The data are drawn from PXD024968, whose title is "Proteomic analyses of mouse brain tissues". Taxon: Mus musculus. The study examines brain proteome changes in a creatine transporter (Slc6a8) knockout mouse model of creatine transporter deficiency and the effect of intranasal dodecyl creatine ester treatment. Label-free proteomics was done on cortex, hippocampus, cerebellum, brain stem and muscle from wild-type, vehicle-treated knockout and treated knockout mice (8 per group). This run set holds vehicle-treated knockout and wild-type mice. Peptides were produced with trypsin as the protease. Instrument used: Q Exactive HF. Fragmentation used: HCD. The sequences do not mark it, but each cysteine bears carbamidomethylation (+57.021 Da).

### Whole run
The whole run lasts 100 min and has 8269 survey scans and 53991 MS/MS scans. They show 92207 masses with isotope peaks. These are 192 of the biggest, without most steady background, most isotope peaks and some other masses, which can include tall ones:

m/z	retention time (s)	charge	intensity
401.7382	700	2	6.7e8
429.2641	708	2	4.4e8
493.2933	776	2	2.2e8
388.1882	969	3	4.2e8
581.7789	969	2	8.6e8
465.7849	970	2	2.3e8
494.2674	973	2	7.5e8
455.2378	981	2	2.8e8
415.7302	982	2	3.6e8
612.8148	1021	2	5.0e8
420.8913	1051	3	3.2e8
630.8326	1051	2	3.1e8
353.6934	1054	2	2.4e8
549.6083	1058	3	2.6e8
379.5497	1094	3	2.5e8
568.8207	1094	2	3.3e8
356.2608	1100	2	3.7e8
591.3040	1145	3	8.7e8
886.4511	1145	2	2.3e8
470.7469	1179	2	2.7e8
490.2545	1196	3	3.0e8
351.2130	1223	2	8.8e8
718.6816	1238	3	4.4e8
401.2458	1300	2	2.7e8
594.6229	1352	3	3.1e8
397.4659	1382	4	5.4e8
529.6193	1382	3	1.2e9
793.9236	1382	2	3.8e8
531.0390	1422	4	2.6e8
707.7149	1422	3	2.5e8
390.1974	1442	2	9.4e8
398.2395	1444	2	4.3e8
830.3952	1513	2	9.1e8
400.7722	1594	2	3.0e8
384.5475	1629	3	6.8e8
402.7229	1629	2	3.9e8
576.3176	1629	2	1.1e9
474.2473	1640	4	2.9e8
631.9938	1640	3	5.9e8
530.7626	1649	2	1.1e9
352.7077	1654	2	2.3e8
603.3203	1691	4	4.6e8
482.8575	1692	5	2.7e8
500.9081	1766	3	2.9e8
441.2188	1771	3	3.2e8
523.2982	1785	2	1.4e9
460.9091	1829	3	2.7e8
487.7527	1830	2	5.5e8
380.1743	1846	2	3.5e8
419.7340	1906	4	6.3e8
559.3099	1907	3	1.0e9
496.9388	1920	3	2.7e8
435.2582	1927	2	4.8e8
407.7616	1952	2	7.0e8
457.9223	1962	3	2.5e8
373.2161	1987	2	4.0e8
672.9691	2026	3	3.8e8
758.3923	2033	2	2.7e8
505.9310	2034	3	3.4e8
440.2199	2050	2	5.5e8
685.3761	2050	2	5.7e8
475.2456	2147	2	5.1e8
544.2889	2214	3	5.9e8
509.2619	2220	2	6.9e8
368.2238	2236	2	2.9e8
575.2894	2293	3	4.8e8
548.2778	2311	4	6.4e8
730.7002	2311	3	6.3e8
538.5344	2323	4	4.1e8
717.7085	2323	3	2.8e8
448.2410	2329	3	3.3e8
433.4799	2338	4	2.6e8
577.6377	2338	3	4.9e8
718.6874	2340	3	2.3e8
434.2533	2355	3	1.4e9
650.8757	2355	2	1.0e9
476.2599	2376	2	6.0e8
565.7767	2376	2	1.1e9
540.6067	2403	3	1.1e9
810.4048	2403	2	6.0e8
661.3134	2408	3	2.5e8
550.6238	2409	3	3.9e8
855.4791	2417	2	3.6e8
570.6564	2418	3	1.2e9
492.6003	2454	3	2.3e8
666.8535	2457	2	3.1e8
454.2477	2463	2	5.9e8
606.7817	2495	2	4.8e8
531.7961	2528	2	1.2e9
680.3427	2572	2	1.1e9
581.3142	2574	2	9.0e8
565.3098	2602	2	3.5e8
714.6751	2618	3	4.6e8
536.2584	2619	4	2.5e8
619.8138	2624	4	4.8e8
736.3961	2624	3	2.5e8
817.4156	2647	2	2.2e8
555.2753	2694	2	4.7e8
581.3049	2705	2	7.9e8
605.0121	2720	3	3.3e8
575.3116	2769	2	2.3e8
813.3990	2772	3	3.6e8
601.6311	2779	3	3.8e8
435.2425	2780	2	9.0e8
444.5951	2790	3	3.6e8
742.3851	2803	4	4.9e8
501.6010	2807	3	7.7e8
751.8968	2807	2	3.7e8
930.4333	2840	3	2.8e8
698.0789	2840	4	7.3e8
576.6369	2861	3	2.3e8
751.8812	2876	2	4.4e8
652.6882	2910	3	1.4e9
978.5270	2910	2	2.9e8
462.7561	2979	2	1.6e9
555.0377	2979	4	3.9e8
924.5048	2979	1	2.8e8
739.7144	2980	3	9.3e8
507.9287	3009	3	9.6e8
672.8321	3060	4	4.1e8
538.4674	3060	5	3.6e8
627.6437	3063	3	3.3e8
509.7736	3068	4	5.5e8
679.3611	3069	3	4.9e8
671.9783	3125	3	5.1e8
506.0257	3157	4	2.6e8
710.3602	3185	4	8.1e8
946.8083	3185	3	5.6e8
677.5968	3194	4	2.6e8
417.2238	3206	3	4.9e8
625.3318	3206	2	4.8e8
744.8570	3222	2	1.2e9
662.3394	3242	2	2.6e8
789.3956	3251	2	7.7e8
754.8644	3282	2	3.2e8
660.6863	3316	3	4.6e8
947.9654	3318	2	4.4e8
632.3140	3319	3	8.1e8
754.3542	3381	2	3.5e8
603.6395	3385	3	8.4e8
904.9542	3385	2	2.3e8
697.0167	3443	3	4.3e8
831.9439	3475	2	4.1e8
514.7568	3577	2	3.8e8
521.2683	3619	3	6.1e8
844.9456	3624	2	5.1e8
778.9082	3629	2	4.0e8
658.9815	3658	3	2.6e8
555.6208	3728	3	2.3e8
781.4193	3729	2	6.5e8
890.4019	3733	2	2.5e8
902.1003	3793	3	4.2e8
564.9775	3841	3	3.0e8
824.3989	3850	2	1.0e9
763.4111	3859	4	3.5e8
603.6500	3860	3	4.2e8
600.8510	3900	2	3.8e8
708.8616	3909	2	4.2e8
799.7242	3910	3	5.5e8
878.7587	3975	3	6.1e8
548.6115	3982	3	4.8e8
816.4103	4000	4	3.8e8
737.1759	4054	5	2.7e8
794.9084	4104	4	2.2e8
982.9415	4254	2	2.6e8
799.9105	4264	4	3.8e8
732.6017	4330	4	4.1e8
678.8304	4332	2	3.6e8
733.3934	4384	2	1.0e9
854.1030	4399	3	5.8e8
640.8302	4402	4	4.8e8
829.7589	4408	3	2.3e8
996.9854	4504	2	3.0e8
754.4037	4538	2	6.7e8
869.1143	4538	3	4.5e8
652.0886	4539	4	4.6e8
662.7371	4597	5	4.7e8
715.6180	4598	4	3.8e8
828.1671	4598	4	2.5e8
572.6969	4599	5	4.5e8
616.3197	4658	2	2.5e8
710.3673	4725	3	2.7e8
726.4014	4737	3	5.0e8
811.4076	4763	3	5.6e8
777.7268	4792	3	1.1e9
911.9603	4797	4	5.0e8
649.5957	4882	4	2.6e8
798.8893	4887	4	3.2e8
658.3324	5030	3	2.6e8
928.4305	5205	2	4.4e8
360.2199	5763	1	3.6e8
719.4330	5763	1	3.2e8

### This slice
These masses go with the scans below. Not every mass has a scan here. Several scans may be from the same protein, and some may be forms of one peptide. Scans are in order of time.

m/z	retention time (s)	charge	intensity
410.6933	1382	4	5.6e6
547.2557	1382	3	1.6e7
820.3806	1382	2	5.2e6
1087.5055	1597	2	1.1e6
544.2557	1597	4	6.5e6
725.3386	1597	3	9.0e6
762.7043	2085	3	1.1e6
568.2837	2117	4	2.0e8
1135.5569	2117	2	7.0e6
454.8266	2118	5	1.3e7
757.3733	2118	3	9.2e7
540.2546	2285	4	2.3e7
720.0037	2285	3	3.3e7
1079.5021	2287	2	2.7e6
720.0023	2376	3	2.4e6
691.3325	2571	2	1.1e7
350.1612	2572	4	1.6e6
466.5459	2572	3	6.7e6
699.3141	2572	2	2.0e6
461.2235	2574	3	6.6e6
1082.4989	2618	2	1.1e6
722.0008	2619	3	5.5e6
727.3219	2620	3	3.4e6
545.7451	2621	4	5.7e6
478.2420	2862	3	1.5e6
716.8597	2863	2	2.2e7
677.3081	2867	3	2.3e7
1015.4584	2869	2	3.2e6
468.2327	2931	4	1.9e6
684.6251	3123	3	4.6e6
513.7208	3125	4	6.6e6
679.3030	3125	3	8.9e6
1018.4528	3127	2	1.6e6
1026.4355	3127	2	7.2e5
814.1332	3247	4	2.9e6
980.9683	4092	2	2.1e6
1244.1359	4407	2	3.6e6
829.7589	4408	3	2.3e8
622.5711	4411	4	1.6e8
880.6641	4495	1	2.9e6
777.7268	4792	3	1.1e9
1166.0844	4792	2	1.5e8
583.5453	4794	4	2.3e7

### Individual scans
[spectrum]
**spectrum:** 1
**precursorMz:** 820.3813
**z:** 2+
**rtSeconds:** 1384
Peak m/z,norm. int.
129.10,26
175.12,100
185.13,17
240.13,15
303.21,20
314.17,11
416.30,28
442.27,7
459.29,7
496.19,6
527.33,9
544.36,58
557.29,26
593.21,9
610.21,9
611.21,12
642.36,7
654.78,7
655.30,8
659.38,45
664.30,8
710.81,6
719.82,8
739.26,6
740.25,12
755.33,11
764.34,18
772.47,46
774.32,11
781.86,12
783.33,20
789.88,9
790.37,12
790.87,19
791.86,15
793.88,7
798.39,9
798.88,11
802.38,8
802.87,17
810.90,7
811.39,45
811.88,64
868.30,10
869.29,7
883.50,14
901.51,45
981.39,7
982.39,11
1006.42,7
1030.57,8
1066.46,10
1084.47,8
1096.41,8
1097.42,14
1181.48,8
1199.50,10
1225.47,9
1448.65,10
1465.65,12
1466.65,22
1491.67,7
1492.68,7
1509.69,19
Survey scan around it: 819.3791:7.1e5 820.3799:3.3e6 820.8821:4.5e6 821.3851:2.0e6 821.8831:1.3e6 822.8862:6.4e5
Fragment matches: 175.12 (y1); 303.21 (y2); 416.30 (y3); 544.36 (y4); 659.38 (y5); 772.47 (y6); 901.51 (y7); 185.13 (b2); 314.17 (b3); 442.27 (b4); 557.29 (b5); 739.26 (b6); 868.30 (b7); 981.39 (b8); 1096.41 (b9); 1465.65 (b12); 527.33 (y4-NH3); 642.36 (y5-NH3); 883.50 (y7-H2O); 1181.48 (y9-NH3); 654.78 (y10-H2O++); 719.82 (y11-NH3++); 755.33 (y12-NH3++); 811.39 (precursor-H2O++); 811.88 (precursor-H2O++ isotope)
Top candidate: IAEKDEEIDQLKR + an iron(III) ion in place of three protons (+52.911 Da) (site open) (0.90)

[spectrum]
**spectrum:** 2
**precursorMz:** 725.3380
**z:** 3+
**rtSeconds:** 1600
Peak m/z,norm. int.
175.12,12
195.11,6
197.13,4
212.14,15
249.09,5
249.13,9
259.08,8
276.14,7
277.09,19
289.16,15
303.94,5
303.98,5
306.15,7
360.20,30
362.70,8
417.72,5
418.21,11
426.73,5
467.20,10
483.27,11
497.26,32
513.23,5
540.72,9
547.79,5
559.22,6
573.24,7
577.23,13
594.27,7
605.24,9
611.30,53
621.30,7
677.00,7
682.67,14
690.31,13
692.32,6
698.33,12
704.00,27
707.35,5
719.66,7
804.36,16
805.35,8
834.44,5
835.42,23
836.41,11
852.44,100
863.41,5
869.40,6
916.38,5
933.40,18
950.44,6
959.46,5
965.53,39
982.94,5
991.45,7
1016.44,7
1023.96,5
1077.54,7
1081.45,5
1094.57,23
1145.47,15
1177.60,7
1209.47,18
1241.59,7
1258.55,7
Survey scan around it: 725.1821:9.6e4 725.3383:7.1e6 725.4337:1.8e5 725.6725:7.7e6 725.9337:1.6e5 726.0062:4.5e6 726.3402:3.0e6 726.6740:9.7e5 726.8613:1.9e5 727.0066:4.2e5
Fragment matches: 175.12 (y1); 289.16 (y2); 360.20 (y3); 497.26 (y4); 249.13 (y4++); 611.30 (y5); 306.15 (y5++); 362.70 (y6++); 852.44 (y7); 426.73 (y7++); 965.53 (y8); 483.27 (y8++); 1094.57 (y9); 547.79 (y9++); 621.30 (y10++); 276.14 (b2); 577.23 (b5); 690.31 (b6); 804.36 (b7); 933.40 (b8); 467.20 (b8++); 540.72 (b9++); 1209.47 (b10); 605.24 (b10++); 594.27 (y5-NH3); 707.35 (y6-NH3); 835.42 (y7-NH3); 418.21 (y7-NH3++); 1077.54 (y9-NH3); 1177.60 (y10-CH4SO); 212.14 (b2-CH4SO); 513.23 (b5-CH4SO); 559.22 (b5-H2O); 869.40 (b8-CH4SO); 916.38 (b8-NH3); 1016.44 (b9-CH4SO); 991.45 (b17-H2O++); 704.00 (precursor-CH4SO+++); 719.66 (precursor-NH3+++); 249.09 (internal M[Oxidation]E-CO); 259.08 (internal M[Oxidation]E-H2O); 277.09 (internal M[Oxidation]E)
Top candidate: KM[Oxidation]EGDLNEM[Oxidation]EIQLNHANR (0.99)

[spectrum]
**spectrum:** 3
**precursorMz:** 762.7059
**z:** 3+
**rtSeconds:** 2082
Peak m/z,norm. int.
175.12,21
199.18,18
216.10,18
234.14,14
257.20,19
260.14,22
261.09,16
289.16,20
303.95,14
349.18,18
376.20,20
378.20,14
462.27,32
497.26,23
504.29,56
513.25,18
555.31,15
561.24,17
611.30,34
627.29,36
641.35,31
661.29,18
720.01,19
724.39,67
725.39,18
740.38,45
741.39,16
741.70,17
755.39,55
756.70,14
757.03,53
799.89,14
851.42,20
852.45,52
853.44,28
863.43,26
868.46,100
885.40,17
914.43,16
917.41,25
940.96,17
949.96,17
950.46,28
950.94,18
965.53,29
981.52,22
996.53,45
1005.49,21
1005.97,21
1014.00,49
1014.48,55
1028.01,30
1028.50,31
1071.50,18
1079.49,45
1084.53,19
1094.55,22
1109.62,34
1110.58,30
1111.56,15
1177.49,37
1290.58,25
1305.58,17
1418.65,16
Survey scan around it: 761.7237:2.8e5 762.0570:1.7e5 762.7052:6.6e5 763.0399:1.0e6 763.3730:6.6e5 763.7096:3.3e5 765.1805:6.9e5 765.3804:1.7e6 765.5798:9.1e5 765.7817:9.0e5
Fragment matches: none made
Top candidate: unidentified

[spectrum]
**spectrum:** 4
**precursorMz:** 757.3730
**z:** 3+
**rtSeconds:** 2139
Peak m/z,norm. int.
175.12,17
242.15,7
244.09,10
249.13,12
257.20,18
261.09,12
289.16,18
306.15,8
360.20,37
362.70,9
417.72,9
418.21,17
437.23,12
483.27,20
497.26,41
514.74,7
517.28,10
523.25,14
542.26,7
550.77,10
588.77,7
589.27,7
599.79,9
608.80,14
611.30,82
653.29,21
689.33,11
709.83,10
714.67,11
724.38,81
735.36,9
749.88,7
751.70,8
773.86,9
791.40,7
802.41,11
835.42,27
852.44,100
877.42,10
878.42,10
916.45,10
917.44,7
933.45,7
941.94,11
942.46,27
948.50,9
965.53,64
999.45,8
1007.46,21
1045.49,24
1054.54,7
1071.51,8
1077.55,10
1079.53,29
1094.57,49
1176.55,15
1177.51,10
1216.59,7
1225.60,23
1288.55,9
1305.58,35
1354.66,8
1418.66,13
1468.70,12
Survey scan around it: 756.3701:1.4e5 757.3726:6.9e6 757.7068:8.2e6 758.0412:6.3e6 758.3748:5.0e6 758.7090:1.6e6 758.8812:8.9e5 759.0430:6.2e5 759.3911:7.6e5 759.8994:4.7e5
Relative to scan 2, this peptide measures about 96.11 Da heavier. Shared peaks include that scan's y4++, y5, y5++, y6++, y7, y8, y8++ and y9. Shifted by that mass, divided by the ion's charge: that scan's b9++ to 588.77 (b10++ here), b10 to 1305.58 (b11 here), b10++ to 653.29 (b11++ here).
Fragment matches: 175.12 (y1); 289.16 (y2); 360.20 (y3); 497.26 (y4); 249.13 (y4++); 611.30 (y5); 306.15 (y5++); 724.38 (y6); 362.70 (y6++); 852.44 (y7); 965.53 (y8); 483.27 (y8++); 1094.57 (y9); 1225.60 (y10); 1354.66 (y11); 1468.70 (y12); 791.40 (y13++); 877.42 (y15++); 941.94 (y16++); 1007.46 (y17++); 1071.51 (y18++); 714.67 (y18+++); 257.20 (b2); 517.28 (b4); 689.33 (b6); 802.41 (b7); 916.45 (b8); 1045.49 (b9); 523.25 (b9++); 588.77 (b10++); 1305.58 (b11); 653.29 (b11++); 1418.66 (b12); 709.83 (b12++); 773.86 (b13++); 835.42 (y7-NH3); 418.21 (y7-NH3++); 948.50 (y8-NH3); 1077.55 (y9-NH3); 514.74 (b9-NH3++); 1288.55 (b11-NH3); 878.42 (b15-H2O++); 751.70 (precursor-NH3+++); 242.15 (internal IQ); 244.09 (internal NE); 261.09 (internal ME); 589.27 (b10++ isotope)
Top candidate: KKMEGDLNEMEIQLNHANR (0.99)

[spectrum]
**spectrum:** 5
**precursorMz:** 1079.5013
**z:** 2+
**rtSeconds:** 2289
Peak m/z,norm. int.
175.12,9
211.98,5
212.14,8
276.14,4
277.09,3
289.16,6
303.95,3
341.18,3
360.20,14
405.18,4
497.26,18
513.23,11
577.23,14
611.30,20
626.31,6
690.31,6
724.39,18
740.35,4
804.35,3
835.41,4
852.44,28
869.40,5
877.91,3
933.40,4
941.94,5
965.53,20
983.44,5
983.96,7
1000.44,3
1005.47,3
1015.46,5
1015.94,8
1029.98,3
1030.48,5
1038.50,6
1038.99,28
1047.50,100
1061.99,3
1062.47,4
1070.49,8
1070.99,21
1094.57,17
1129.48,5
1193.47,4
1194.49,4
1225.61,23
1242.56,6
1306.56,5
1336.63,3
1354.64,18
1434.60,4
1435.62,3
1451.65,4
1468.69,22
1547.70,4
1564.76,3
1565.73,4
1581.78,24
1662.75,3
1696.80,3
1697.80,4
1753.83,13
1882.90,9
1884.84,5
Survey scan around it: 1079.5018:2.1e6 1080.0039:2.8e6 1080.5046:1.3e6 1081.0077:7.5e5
Relative to scan 2, this peptide measures about 16.00 Da lighter. Shared peaks include that scan's y1, y2, y3, y4, y5, y7, y8 and y9. Moved by the same mass: that scan's b10 to 1193.47.
Fragment matches: 175.12 (y1); 289.16 (y2); 360.20 (y3); 497.26 (y4); 611.30 (y5); 724.39 (y6); 852.44 (y7); 965.53 (y8); 1094.57 (y9); 1225.61 (y10); 1354.64 (y11); 1468.69 (y12); 1581.78 (y13); 1696.80 (y14); 1753.83 (y15); 941.94 (y16++); 1015.46 (y17++); 276.14 (b2); 405.18 (b3); 577.23 (b5); 690.31 (b6); 804.35 (b7); 933.40 (b8); 1193.47 (b10); 1306.56 (b11); 1434.60 (b12); 1547.70 (b13); 835.41 (y7-NH3); 1336.63 (y11-H2O); 1451.65 (y12-NH3); 1564.76 (y13-NH3); 212.14 (b2-CH4SO); 341.18 (b3-CH4SO); 513.23 (b5-CH4SO); 626.31 (b6-CH4SO); 869.40 (b8-CH4SO); 1000.44 (b9-CH4SO); 1129.48 (b10-CH4SO); 1242.56 (b11-CH4SO); 983.44 (b17-H2O++); 1047.50 (precursor-CH4SO++); 1070.49 (precursor-H2O++); 1070.99 (precursor-NH3++); 277.09 (internal M[Oxidation]E); 1697.80 (y14 isotope)
Top candidate: KM[Oxidation]EGDLNEMEIQLNHANR (0.99)

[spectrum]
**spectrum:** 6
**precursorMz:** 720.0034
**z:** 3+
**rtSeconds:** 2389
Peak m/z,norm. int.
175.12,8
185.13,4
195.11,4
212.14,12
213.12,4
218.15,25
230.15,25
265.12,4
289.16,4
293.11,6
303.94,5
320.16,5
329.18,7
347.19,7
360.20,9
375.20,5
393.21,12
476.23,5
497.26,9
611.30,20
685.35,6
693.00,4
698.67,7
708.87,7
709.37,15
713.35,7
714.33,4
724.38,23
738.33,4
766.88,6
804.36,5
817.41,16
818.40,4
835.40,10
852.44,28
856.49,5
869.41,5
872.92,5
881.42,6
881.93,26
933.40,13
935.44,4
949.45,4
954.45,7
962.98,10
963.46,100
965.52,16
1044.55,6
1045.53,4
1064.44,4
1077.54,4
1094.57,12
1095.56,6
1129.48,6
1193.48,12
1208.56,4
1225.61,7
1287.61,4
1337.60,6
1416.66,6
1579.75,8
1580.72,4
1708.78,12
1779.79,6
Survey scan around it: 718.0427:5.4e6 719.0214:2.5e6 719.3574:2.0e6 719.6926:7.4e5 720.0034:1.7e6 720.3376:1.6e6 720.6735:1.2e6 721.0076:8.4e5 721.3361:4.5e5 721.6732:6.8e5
Same neutral mass as scan 5, in a different charge state, but 2 min later. Shared peaks include that scan's y3, y4, y5, y6, y7, y8, y9 and y10.
Fragment matches: 175.12 (y1); 289.16 (y2); 360.20 (y3); 497.26 (y4); 611.30 (y5); 724.38 (y6); 852.44 (y7); 965.52 (y8); 1094.57 (y9); 1225.61 (y10); 804.36 (b7); 933.40 (b8); 1064.44 (b9); 1193.48 (b10); 1077.54 (y9-NH3); 212.14 (b2-CH4SO); 1129.48 (b10-CH4SO); 698.67 (precursor-CH4SO+++); 714.33 (precursor-NH3+++)
Top candidate: KM[Oxidation]EGDLNEMEIQLNHANR (0.99)
Likely also present: TKYETDAIQRTEELEEAK (3+, m/z 718.69): 218.15 (y2); 230.15 (b2); 347.19 (y3); 393.21 (b3); 476.23 (y4); 738.33 (b6)

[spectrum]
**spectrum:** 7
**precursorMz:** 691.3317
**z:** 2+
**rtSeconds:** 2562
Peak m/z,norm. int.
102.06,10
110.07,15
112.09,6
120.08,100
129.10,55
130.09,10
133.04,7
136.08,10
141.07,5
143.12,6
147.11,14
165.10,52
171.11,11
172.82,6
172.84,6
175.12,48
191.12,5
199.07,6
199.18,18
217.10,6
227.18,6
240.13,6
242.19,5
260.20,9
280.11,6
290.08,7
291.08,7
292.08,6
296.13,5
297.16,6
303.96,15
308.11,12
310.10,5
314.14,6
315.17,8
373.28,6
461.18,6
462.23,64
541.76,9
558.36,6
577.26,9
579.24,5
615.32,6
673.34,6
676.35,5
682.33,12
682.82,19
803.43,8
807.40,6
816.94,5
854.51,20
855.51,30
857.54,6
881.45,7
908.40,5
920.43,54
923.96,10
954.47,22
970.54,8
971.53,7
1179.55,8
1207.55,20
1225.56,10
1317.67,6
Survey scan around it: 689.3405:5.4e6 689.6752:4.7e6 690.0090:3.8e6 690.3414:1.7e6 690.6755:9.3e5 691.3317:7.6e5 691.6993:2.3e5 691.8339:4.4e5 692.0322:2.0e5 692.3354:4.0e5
Fragment matches: 175.12 (y1); 462.23 (y4); 577.26 (y5); 803.43 (y7); 954.47 (y8); 541.76 (y9++); 171.11 (b2); 579.24 (b5); 920.43 (b8); 1207.55 (b11); 143.12 (a2); 1179.55 (a11); 682.33 (precursor-H2O++); 682.82 (precursor-NH3++); 102.06 (immonium E); 112.09 (immonium R-NH3)
Top candidate: VAEQELLDASER and a sodium ion in place of a proton (+21.982 Da), position not fixed by the fragments (0.90)

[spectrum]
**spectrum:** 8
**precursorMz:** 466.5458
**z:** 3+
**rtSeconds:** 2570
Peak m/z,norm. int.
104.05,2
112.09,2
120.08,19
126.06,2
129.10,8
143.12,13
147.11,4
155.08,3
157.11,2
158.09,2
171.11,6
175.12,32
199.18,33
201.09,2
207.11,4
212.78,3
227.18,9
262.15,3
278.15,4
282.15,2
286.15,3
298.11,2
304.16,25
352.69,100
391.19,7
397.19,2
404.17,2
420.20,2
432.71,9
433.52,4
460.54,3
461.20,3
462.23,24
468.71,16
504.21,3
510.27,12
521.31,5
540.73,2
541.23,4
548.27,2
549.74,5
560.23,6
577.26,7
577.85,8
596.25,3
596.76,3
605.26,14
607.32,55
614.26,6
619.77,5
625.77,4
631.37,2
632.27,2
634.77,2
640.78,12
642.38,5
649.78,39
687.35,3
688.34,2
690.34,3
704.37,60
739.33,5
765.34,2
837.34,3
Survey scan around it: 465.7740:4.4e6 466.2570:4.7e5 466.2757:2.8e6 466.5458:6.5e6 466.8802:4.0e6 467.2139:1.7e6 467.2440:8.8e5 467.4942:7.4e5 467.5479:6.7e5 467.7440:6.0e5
Compared with scan 7, this peptide measures about 15.97 Da heavier. Recurring here: scan 7's b2, y1, y4 and y5. Shifted by that mass, divided by the ion's charge: scan 7's y9++ to 549.74.
Fragment matches: 175.12 (y1); 304.16 (y2); 391.19 (y3); 462.23 (y4); 577.26 (y5); 549.74 (y9++); 614.26 (y10++); 649.78 (y11++); 433.52 (y11+++); 171.11 (b2); 157.11 (y1-H2O); 158.09 (y1-NH3); 286.15 (y2-H2O); 560.23 (y5-NH3); 540.73 (y9-H2O++); 541.23 (y9-NH3++); 605.26 (y10-H2O++); 640.78 (y11-H2O++); 282.15 (b3-H2O); 143.12 (a2); 460.54 (precursor-H2O+++); 112.09 (immonium R-NH3)
Top candidate: VAEQELLDASER with a calcium ion in place of two protons (+37.947 Da); the site is not settled (0.90)

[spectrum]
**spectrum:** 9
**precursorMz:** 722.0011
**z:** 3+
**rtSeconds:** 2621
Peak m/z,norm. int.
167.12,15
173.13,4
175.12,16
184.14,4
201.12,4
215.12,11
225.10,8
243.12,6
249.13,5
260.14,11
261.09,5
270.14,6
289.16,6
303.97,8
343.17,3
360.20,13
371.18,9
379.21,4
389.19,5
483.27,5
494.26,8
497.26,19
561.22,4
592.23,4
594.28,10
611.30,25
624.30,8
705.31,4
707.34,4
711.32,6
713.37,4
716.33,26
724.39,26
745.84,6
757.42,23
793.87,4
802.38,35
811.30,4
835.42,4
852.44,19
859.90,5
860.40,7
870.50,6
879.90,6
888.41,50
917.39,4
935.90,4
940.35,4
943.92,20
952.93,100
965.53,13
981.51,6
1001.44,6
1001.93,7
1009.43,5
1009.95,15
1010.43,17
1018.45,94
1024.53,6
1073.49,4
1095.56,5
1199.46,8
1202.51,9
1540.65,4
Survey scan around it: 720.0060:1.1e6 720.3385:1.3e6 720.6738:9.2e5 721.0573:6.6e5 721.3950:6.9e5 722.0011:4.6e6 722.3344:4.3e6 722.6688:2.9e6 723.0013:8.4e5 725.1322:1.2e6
Compared with scan 6, this peptide measures about 5.99 Da heavier. Shared peaks include scan 6's y1, y2, y3, y4, y5, y6, y7 and y8. Moved by the same mass: that scan's b10 to 1199.46.
Fragment matches: 175.12 (y1); 289.16 (y2); 360.20 (y3); 497.26 (y4); 249.13 (y4++); 611.30 (y5); 724.39 (y6); 852.44 (y7); 965.53 (y8); 483.27 (y8++); 624.30 (y10++); 745.84 (y12++); 802.38 (y13++); 859.90 (y14++); 888.41 (y15++); 952.93 (y16++); 1018.45 (y17++); 260.14 (b2); 389.19 (b3); 561.22 (b5); 917.39 (b8); 1199.46 (b10); 343.17 (y3-NH3); 594.28 (y5-NH3); 835.42 (y7-NH3); 793.87 (y13-NH3++); 879.90 (y15-NH3++); 943.92 (y16-H2O++); 1009.43 (y17-H2O++); 1009.95 (y17-NH3++); 243.12 (b2-NH3); 371.18 (b3-H2O); 716.33 (precursor-NH3+++); 261.09 (internal ME); 860.40 (y14++ isotope)
Top candidate: KMEGDLNEMEIQLNHANR, carrying a sodium ion in place of a proton (+21.982 Da) at an undetermined site (0.90)

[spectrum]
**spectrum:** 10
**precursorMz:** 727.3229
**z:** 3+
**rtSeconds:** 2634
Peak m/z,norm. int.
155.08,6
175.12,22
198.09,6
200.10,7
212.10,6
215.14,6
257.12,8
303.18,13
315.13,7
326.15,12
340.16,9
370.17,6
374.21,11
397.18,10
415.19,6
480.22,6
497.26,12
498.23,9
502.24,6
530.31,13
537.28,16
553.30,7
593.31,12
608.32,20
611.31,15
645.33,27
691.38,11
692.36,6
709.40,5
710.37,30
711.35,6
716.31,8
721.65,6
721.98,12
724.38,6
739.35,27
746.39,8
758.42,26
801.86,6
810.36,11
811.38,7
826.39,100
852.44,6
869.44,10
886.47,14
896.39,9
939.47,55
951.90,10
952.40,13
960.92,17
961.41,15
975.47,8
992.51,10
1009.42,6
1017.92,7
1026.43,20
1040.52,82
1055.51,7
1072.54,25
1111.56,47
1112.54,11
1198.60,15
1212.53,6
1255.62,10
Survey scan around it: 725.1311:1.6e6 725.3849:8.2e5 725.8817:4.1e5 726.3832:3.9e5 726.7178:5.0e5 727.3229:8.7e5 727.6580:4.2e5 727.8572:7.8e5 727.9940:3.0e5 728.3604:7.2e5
Against scan 2, the neutral mass is about 5.95 Da heavier. The peaks in common include that scan's y1, y4, y5 and y7.
Fragment matches: 175.12 (y1); 497.26 (y4); 611.31 (y5); 724.38 (y6); 852.44 (y7); 810.36 (y13++); 896.39 (y15++); 960.92 (y16++); 1026.43 (y17++); 480.22 (y4-NH3); 801.86 (y13-NH3++); 951.90 (y16-H2O++); 952.40 (y16-NH3++); 1017.92 (y17-NH3++); 721.65 (precursor-NH3+++); 721.98 (precursor-NH3+++ isotope)
Top candidate: KMEGDLNEMEIQLNHANR with a calcium ion in place of two protons (+37.947 Da); the site is not settled (0.90)

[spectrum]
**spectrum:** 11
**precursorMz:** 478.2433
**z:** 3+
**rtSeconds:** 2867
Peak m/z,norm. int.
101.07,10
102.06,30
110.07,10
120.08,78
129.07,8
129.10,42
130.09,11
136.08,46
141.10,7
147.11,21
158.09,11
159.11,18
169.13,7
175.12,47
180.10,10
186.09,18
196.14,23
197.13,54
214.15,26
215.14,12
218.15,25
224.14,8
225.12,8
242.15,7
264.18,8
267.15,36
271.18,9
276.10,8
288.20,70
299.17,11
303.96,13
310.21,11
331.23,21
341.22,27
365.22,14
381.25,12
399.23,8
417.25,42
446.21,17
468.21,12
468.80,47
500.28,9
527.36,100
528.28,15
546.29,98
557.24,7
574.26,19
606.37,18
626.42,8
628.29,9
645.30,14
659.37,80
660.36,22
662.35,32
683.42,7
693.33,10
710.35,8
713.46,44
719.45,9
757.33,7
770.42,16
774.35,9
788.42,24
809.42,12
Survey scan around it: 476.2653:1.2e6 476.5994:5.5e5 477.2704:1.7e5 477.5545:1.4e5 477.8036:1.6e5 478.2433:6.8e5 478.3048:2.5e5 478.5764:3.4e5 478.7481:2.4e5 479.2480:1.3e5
Fragment matches: 175.12 (y1); 288.20 (y2); 417.25 (y3); 546.29 (y4); 659.37 (y5); 788.42 (y6); 186.09 (b2); 299.17 (b3); 446.21 (b4); 574.26 (b5); 645.30 (b6); 774.35 (b7); 399.23 (y3-H2O); 528.28 (y4-H2O); 557.24 (b5-NH3); 710.35 (b7-CH4SO); 158.09 (a2); 271.18 (a3); 101.07 (immonium Q); 102.06 (immonium E)
Top candidate: ANLM[Oxidation]QAEIEELR (0.99)

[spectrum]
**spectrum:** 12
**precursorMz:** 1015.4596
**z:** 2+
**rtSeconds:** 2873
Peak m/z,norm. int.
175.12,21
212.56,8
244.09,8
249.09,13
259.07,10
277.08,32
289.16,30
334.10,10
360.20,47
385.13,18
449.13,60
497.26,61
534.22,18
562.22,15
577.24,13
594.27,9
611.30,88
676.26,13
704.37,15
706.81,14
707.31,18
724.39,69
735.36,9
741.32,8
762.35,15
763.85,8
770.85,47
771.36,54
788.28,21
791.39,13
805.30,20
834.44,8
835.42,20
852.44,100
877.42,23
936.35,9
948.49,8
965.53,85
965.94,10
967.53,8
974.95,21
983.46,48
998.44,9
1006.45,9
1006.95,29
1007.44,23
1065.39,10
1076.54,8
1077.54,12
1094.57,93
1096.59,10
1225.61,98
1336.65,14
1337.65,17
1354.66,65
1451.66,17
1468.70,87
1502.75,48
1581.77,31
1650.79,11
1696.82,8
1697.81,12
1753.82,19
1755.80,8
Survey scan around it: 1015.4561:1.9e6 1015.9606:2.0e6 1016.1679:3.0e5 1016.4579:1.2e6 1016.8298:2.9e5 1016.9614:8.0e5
Relative to scan 5, the neutral mass is about 128.08 Da lighter. Recurring here: that scan's y8, y9, y10, y11, y12, y13, y14 and y15. Shifted by that mass: scan 5's b6 to 562.22 (b5 here), b7 to 676.26 (b6 here), b8 to 805.30 (b7 here), b10 to 1065.39 (b9 here).
Fragment matches: 175.12 (y1); 289.16 (y2); 360.20 (y3); 497.26 (y4); 611.30 (y5); 724.39 (y6); 852.44 (y7); 965.53 (y8); 1094.57 (y9); 1225.61 (y10); 1354.66 (y11); 1468.70 (y12); 1581.77 (y13); 791.39 (y13++); 1696.82 (y14); 1753.82 (y15); 877.42 (y15++); 277.08 (b2); 334.10 (b3); 449.13 (b4); 562.22 (b5); 676.26 (b6); 805.30 (b7); 936.35 (b8); 1065.39 (b9); 594.27 (y5-NH3); 835.42 (y7-NH3); 948.49 (y8-NH3); 1076.54 (y9-H2O); 1077.54 (y9-NH3); 1336.65 (y11-H2O); 1337.65 (y11-NH3); 1451.66 (y12-NH3); 259.07 (b2-H2O); 385.13 (b4-CH4SO); 788.28 (b7-NH3); 249.09 (a2); 534.22 (a5); 983.46 (precursor-CH4SO++); 1006.45 (precursor-H2O++); 1006.95 (precursor-NH3++); 244.09 (internal NE); 1697.81 (y14 isotope)
Top candidate: M[Oxidation]EGDLNEMEIQLNHANR (0.99)

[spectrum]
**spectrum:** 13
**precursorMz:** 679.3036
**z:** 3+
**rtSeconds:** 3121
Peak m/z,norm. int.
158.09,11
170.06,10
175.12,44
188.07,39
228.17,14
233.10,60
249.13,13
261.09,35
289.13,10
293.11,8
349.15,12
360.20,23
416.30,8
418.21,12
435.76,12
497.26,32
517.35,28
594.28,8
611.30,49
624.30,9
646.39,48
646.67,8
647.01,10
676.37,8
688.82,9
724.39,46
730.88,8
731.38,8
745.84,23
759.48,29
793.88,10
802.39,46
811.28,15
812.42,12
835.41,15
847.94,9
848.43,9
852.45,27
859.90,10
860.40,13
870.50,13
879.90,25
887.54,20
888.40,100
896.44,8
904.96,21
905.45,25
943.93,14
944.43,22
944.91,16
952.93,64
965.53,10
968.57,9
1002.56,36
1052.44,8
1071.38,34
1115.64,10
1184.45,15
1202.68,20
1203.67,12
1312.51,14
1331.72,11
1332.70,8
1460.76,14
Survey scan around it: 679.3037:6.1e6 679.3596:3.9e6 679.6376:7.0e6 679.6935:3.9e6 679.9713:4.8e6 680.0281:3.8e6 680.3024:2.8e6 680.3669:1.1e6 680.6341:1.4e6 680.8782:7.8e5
Relative to scan 9, this peptide measures about 128.09 Da lighter. Recurring here: scan 9's y6, y7, y8, y12++, y13++, y14++, y15++ and y16++. Shifted by that mass: scan 9's b3 to 261.09 (b2 here), b10 to 1071.38 (b9 here).
Fragment matches: 175.12 (y1); 360.20 (y3); 497.26 (y4); 249.13 (y4++); 611.30 (y5); 724.39 (y6); 852.45 (y7); 965.53 (y8); 688.82 (y11++); 745.84 (y12++); 802.39 (y13++); 859.90 (y14++); 888.40 (y15++); 952.93 (y16++); 261.09 (b2); 811.28 (b7); 1071.38 (b9); 1312.51 (b11); 158.09 (y1-NH3); 594.28 (y5-NH3); 835.41 (y7-NH3); 418.21 (y7-NH3++); 793.88 (y13-NH3++); 879.90 (y15-NH3++); 943.93 (y16-H2O++); 233.10 (a2); 860.40 (y14++ isotope); 944.43 (y16-H2O++ isotope)
Top candidate: MEGDLNEMEIQLNHANR with a sodium ion in place of a proton (+21.982 Da); the site is not settled (0.90)

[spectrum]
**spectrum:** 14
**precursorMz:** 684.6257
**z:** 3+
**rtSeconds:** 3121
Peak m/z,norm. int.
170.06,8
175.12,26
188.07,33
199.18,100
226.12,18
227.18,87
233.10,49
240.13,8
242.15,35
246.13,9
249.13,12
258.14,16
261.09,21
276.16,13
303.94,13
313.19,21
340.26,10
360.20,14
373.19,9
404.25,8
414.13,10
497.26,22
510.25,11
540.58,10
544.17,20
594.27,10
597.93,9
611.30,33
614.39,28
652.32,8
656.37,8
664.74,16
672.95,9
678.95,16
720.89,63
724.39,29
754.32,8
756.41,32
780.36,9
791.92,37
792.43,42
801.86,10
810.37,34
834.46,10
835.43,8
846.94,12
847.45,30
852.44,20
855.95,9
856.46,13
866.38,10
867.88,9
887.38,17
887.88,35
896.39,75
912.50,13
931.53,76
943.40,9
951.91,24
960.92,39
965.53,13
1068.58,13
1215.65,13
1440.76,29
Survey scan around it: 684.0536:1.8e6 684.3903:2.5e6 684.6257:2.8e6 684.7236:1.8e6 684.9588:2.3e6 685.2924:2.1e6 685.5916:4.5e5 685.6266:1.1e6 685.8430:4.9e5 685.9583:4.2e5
Against scan 10, the neutral mass is about 128.09 Da lighter. Shared peaks include that scan's y1, y4, y5, y6, y7, y13++, y15++ and y16++.
Fragment matches: 175.12 (y1); 360.20 (y3); 497.26 (y4); 249.13 (y4++); 611.30 (y5); 724.39 (y6); 852.44 (y7); 965.53 (y8); 810.37 (y13++); 867.88 (y14++); 896.39 (y15++); 597.93 (y15+++); 960.92 (y16++); 261.09 (b2); 594.27 (y5-NH3); 835.43 (y7-NH3); 801.86 (y13-NH3++); 887.38 (y15-H2O++); 887.88 (y15-NH3++); 951.91 (y16-H2O++); 233.10 (a2); 678.95 (precursor-NH3+++)
Top candidate: MEGDLNEMEIQLNHANR and a calcium ion in place of two protons (+37.947 Da), position not fixed by the fragments (0.90)

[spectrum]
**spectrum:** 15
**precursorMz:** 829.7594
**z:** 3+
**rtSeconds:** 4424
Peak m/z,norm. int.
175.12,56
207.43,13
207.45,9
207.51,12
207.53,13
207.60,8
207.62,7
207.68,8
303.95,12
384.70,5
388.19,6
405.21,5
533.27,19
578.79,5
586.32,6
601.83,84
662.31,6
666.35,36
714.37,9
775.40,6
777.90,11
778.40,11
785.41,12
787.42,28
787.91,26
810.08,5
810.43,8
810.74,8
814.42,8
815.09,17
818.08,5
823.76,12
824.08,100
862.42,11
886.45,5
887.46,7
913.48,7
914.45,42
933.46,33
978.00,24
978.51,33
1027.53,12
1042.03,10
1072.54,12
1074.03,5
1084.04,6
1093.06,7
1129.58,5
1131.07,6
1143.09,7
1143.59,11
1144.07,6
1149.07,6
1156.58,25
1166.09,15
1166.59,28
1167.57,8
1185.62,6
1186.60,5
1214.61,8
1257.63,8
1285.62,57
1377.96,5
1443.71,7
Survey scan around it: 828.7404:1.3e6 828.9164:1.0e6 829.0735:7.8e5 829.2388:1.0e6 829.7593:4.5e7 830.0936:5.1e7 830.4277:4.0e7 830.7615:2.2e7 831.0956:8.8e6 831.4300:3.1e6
Fragment matches: 175.12 (y1); 405.21 (y3); 533.27 (y4); 662.31 (y5); 775.40 (y6); 862.42 (y7); 933.46 (y8); 601.83 (y10++); 666.35 (y11++); 787.42 (y13++); 887.46 (y15++); 1166.09 (y20++); 586.32 (b5); 714.37 (b6); 785.41 (b7); 914.45 (b8); 1027.53 (b9); 1156.58 (b10); 578.79 (b10++); 1285.62 (b11); 777.90 (b13++); 913.48 (b16++); 978.00 (b17++); 1042.03 (b18++); 388.19 (y3-NH3); 1072.54 (y9-NH3); 1185.62 (y10-NH3); 1443.71 (y12-NH3); 778.40 (y13-H2O++); 384.70 (b7-NH3++); 1084.04 (b19-NH3++); 886.45 (a8); 1257.63 (a11); 823.76 (precursor-H2O+++); 824.08 (precursor-NH3+++); 978.51 (b17++ isotope); 1166.59 (y20++ isotope)
Top candidate: RANLMQAEIEELRASLEQTER (0.99)

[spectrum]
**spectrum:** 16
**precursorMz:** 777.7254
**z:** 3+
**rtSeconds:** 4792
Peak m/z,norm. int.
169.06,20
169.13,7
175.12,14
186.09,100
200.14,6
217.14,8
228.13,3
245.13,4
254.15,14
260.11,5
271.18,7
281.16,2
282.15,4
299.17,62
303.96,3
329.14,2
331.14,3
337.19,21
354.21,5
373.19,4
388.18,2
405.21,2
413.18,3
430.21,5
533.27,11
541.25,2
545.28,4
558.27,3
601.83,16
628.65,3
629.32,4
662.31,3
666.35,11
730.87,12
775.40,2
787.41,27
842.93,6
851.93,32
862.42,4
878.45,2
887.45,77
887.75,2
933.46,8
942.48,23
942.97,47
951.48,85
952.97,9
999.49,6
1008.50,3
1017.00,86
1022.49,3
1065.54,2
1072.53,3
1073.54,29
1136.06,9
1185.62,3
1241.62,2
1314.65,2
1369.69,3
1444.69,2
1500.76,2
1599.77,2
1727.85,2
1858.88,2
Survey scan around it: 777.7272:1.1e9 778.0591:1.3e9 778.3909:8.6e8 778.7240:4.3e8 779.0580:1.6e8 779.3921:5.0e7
Compared with scan 15, the neutral mass is about 156.10 Da lighter. Recurring here: scan 15's y5, y6, y7, y8, y10++, y11++, y13++ and y15++. Shifted by that mass: scan 15's b5 to 430.21 (b4 here), b6 to 558.27 (b5 here).
Fragment matches: 175.12 (y1); 405.21 (y3); 533.27 (y4); 662.31 (y5); 775.40 (y6); 862.42 (y7); 933.46 (y8); 545.28 (y9++); 601.83 (y10++); 666.35 (y11++); 730.87 (y12++); 787.41 (y13++); 851.93 (y14++); 887.45 (y15++); 951.48 (y16++); 1017.00 (y17++); 1073.54 (y18++); 186.09 (b2); 299.17 (b3); 430.21 (b4); 558.27 (b5); 388.18 (y3-NH3); 1072.53 (y9-NH3); 1185.62 (y10-NH3); 842.93 (y14-H2O++); 878.45 (y15-H2O++); 942.48 (y16-H2O++); 942.97 (y16-NH3++); 1008.50 (y17-NH3++); 169.06 (b2-NH3); 281.16 (b3-H2O); 282.15 (b3-NH3); 413.18 (b4-NH3); 541.25 (b5-NH3); 271.18 (a3); 200.14 (internal NL-CO); 217.14 (internal LM-CO); 228.13 (internal NL); 245.13 (internal LM); 260.11 (internal MQ); 329.14 (internal QAE); 331.14 (internal MQA); 373.19 (internal LMQ)
Top candidate: ANLMQAEIEELRASLEQTER (0.99)

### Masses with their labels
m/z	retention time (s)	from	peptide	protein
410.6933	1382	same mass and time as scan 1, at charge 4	IAEKDEEIDQLKR with an iron(III) ion in place of three protons (+52.911 Da) (unlocalised)	Myh4 (or a close relative)
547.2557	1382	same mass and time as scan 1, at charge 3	IAEKDEEIDQLKR, carrying an iron(III) ion in place of three protons (+52.911 Da) at an undetermined site	Myh4 (or a close relative)
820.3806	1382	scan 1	IAEKDEEIDQLKR with an iron(III) ion in place of three protons (+52.911 Da); the site is not settled	Myh4 (or a close relative)
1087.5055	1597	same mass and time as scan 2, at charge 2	KM[Oxidation]EGDLNEM[Oxidation]EIQLNHANR	Myh4 (or a close relative)
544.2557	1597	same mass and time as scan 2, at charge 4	KM[Oxidation]EGDLNEM[Oxidation]EIQLNHANR	Myh4 (or a close relative)
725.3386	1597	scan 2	KM[Oxidation]EGDLNEM[Oxidation]EIQLNHANR	Myh4 (or a close relative)
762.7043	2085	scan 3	not assigned	-
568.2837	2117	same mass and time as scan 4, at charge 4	KKMEGDLNEMEIQLNHANR	Myh4 (or a close relative)
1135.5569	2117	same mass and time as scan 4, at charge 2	KKMEGDLNEMEIQLNHANR	Myh4 (or a close relative)
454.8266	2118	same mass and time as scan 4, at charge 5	KKMEGDLNEMEIQLNHANR	Myh4 (or a close relative)
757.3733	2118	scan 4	KKMEGDLNEMEIQLNHANR	Myh4 (or a close relative)
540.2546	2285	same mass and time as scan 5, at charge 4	KM[Oxidation]EGDLNEMEIQLNHANR	Myh4 (or a close relative)
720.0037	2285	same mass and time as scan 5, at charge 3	KM[Oxidation]EGDLNEMEIQLNHANR	Myh4 (or a close relative)
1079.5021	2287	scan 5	KM[Oxidation]EGDLNEMEIQLNHANR	Myh4 (or a close relative)
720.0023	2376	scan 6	KM[Oxidation]EGDLNEMEIQLNHANR	Myh4 (or a close relative)
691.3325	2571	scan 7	VAEQELLDASER plus a sodium ion in place of a proton (+21.982 Da), site not determined	Myh4
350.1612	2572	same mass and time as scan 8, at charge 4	VAEQELLDASER plus a calcium ion in place of two protons (+37.947 Da), site not determined	Myh4
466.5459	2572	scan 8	VAEQELLDASER and a calcium ion in place of two protons (+37.947 Da), position not fixed by the fragments	Myh4
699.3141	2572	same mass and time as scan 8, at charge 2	VAEQELLDASER, carrying a calcium ion in place of two protons (+37.947 Da) at an undetermined site	Myh4
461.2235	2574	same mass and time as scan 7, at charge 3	VAEQELLDASER plus a sodium ion in place of a proton (+21.982 Da), site not determined	Myh4
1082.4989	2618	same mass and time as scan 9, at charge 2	KMEGDLNEMEIQLNHANR with a sodium ion in place of a proton (+21.982 Da) (unlocalised)	Myh4 (or a close relative)
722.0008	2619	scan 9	KMEGDLNEMEIQLNHANR, carrying a sodium ion in place of a proton (+21.982 Da) at an undetermined site	Myh4 (or a close relative)
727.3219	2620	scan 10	KMEGDLNEMEIQLNHANR with a calcium ion in place of two protons (+37.947 Da); the site is not settled	Myh4 (or a close relative)
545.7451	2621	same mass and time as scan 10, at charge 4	KMEGDLNEMEIQLNHANR and a calcium ion in place of two protons (+37.947 Da), position not fixed by the fragments	Myh4 (or a close relative)
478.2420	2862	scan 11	ANLM[Oxidation]QAEIEELR	Myh4
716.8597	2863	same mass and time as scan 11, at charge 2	ANLM[Oxidation]QAEIEELR	Myh4
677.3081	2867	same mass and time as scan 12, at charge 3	M[Oxidation]EGDLNEMEIQLNHANR	Myh4 (or a close relative)
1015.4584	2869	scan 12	M[Oxidation]EGDLNEMEIQLNHANR	Myh4 (or a close relative)
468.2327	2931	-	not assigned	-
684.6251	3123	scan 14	MEGDLNEMEIQLNHANR with a calcium ion in place of two protons (+37.947 Da); the site is not settled	Myh4 (or a close relative)
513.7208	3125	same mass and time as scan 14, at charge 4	MEGDLNEMEIQLNHANR with a calcium ion in place of two protons (+37.947 Da); the site is not settled	Myh4 (or a close relative)
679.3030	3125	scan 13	MEGDLNEMEIQLNHANR plus a sodium ion in place of a proton (+21.982 Da), site not determined	Myh4 (or a close relative)
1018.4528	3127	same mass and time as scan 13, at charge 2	MEGDLNEMEIQLNHANR with a sodium ion in place of a proton (+21.982 Da); the site is not settled	Myh4 (or a close relative)
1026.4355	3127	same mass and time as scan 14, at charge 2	MEGDLNEMEIQLNHANR with a calcium ion in place of two protons (+37.947 Da) (unlocalised)	Myh4 (or a close relative)
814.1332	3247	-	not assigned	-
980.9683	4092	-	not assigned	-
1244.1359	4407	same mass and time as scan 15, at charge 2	RANLMQAEIEELRASLEQTER	Myh4
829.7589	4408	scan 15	RANLMQAEIEELRASLEQTER	Myh4
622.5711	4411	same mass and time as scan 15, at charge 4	RANLMQAEIEELRASLEQTER	Myh4
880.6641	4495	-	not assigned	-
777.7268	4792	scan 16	ANLMQAEIEELRASLEQTER	Myh4
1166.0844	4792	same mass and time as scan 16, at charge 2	ANLMQAEIEELRASLEQTER	Myh4
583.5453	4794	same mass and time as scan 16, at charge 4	ANLMQAEIEELRASLEQTER	Myh4

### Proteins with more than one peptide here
- Scans 1, 2, 4, 5, 6, 7, 8, 9, 10, 11, 12, 13, 14, 15 and 16: 8 peptides of Myosin-4 (Myh4, Q5SX39). These scans cover residues 1580-1592, 1620-1638, 1681-1701 and 1705-1716 of its 1939 residues. 4 of the peptides could also come from a close relative.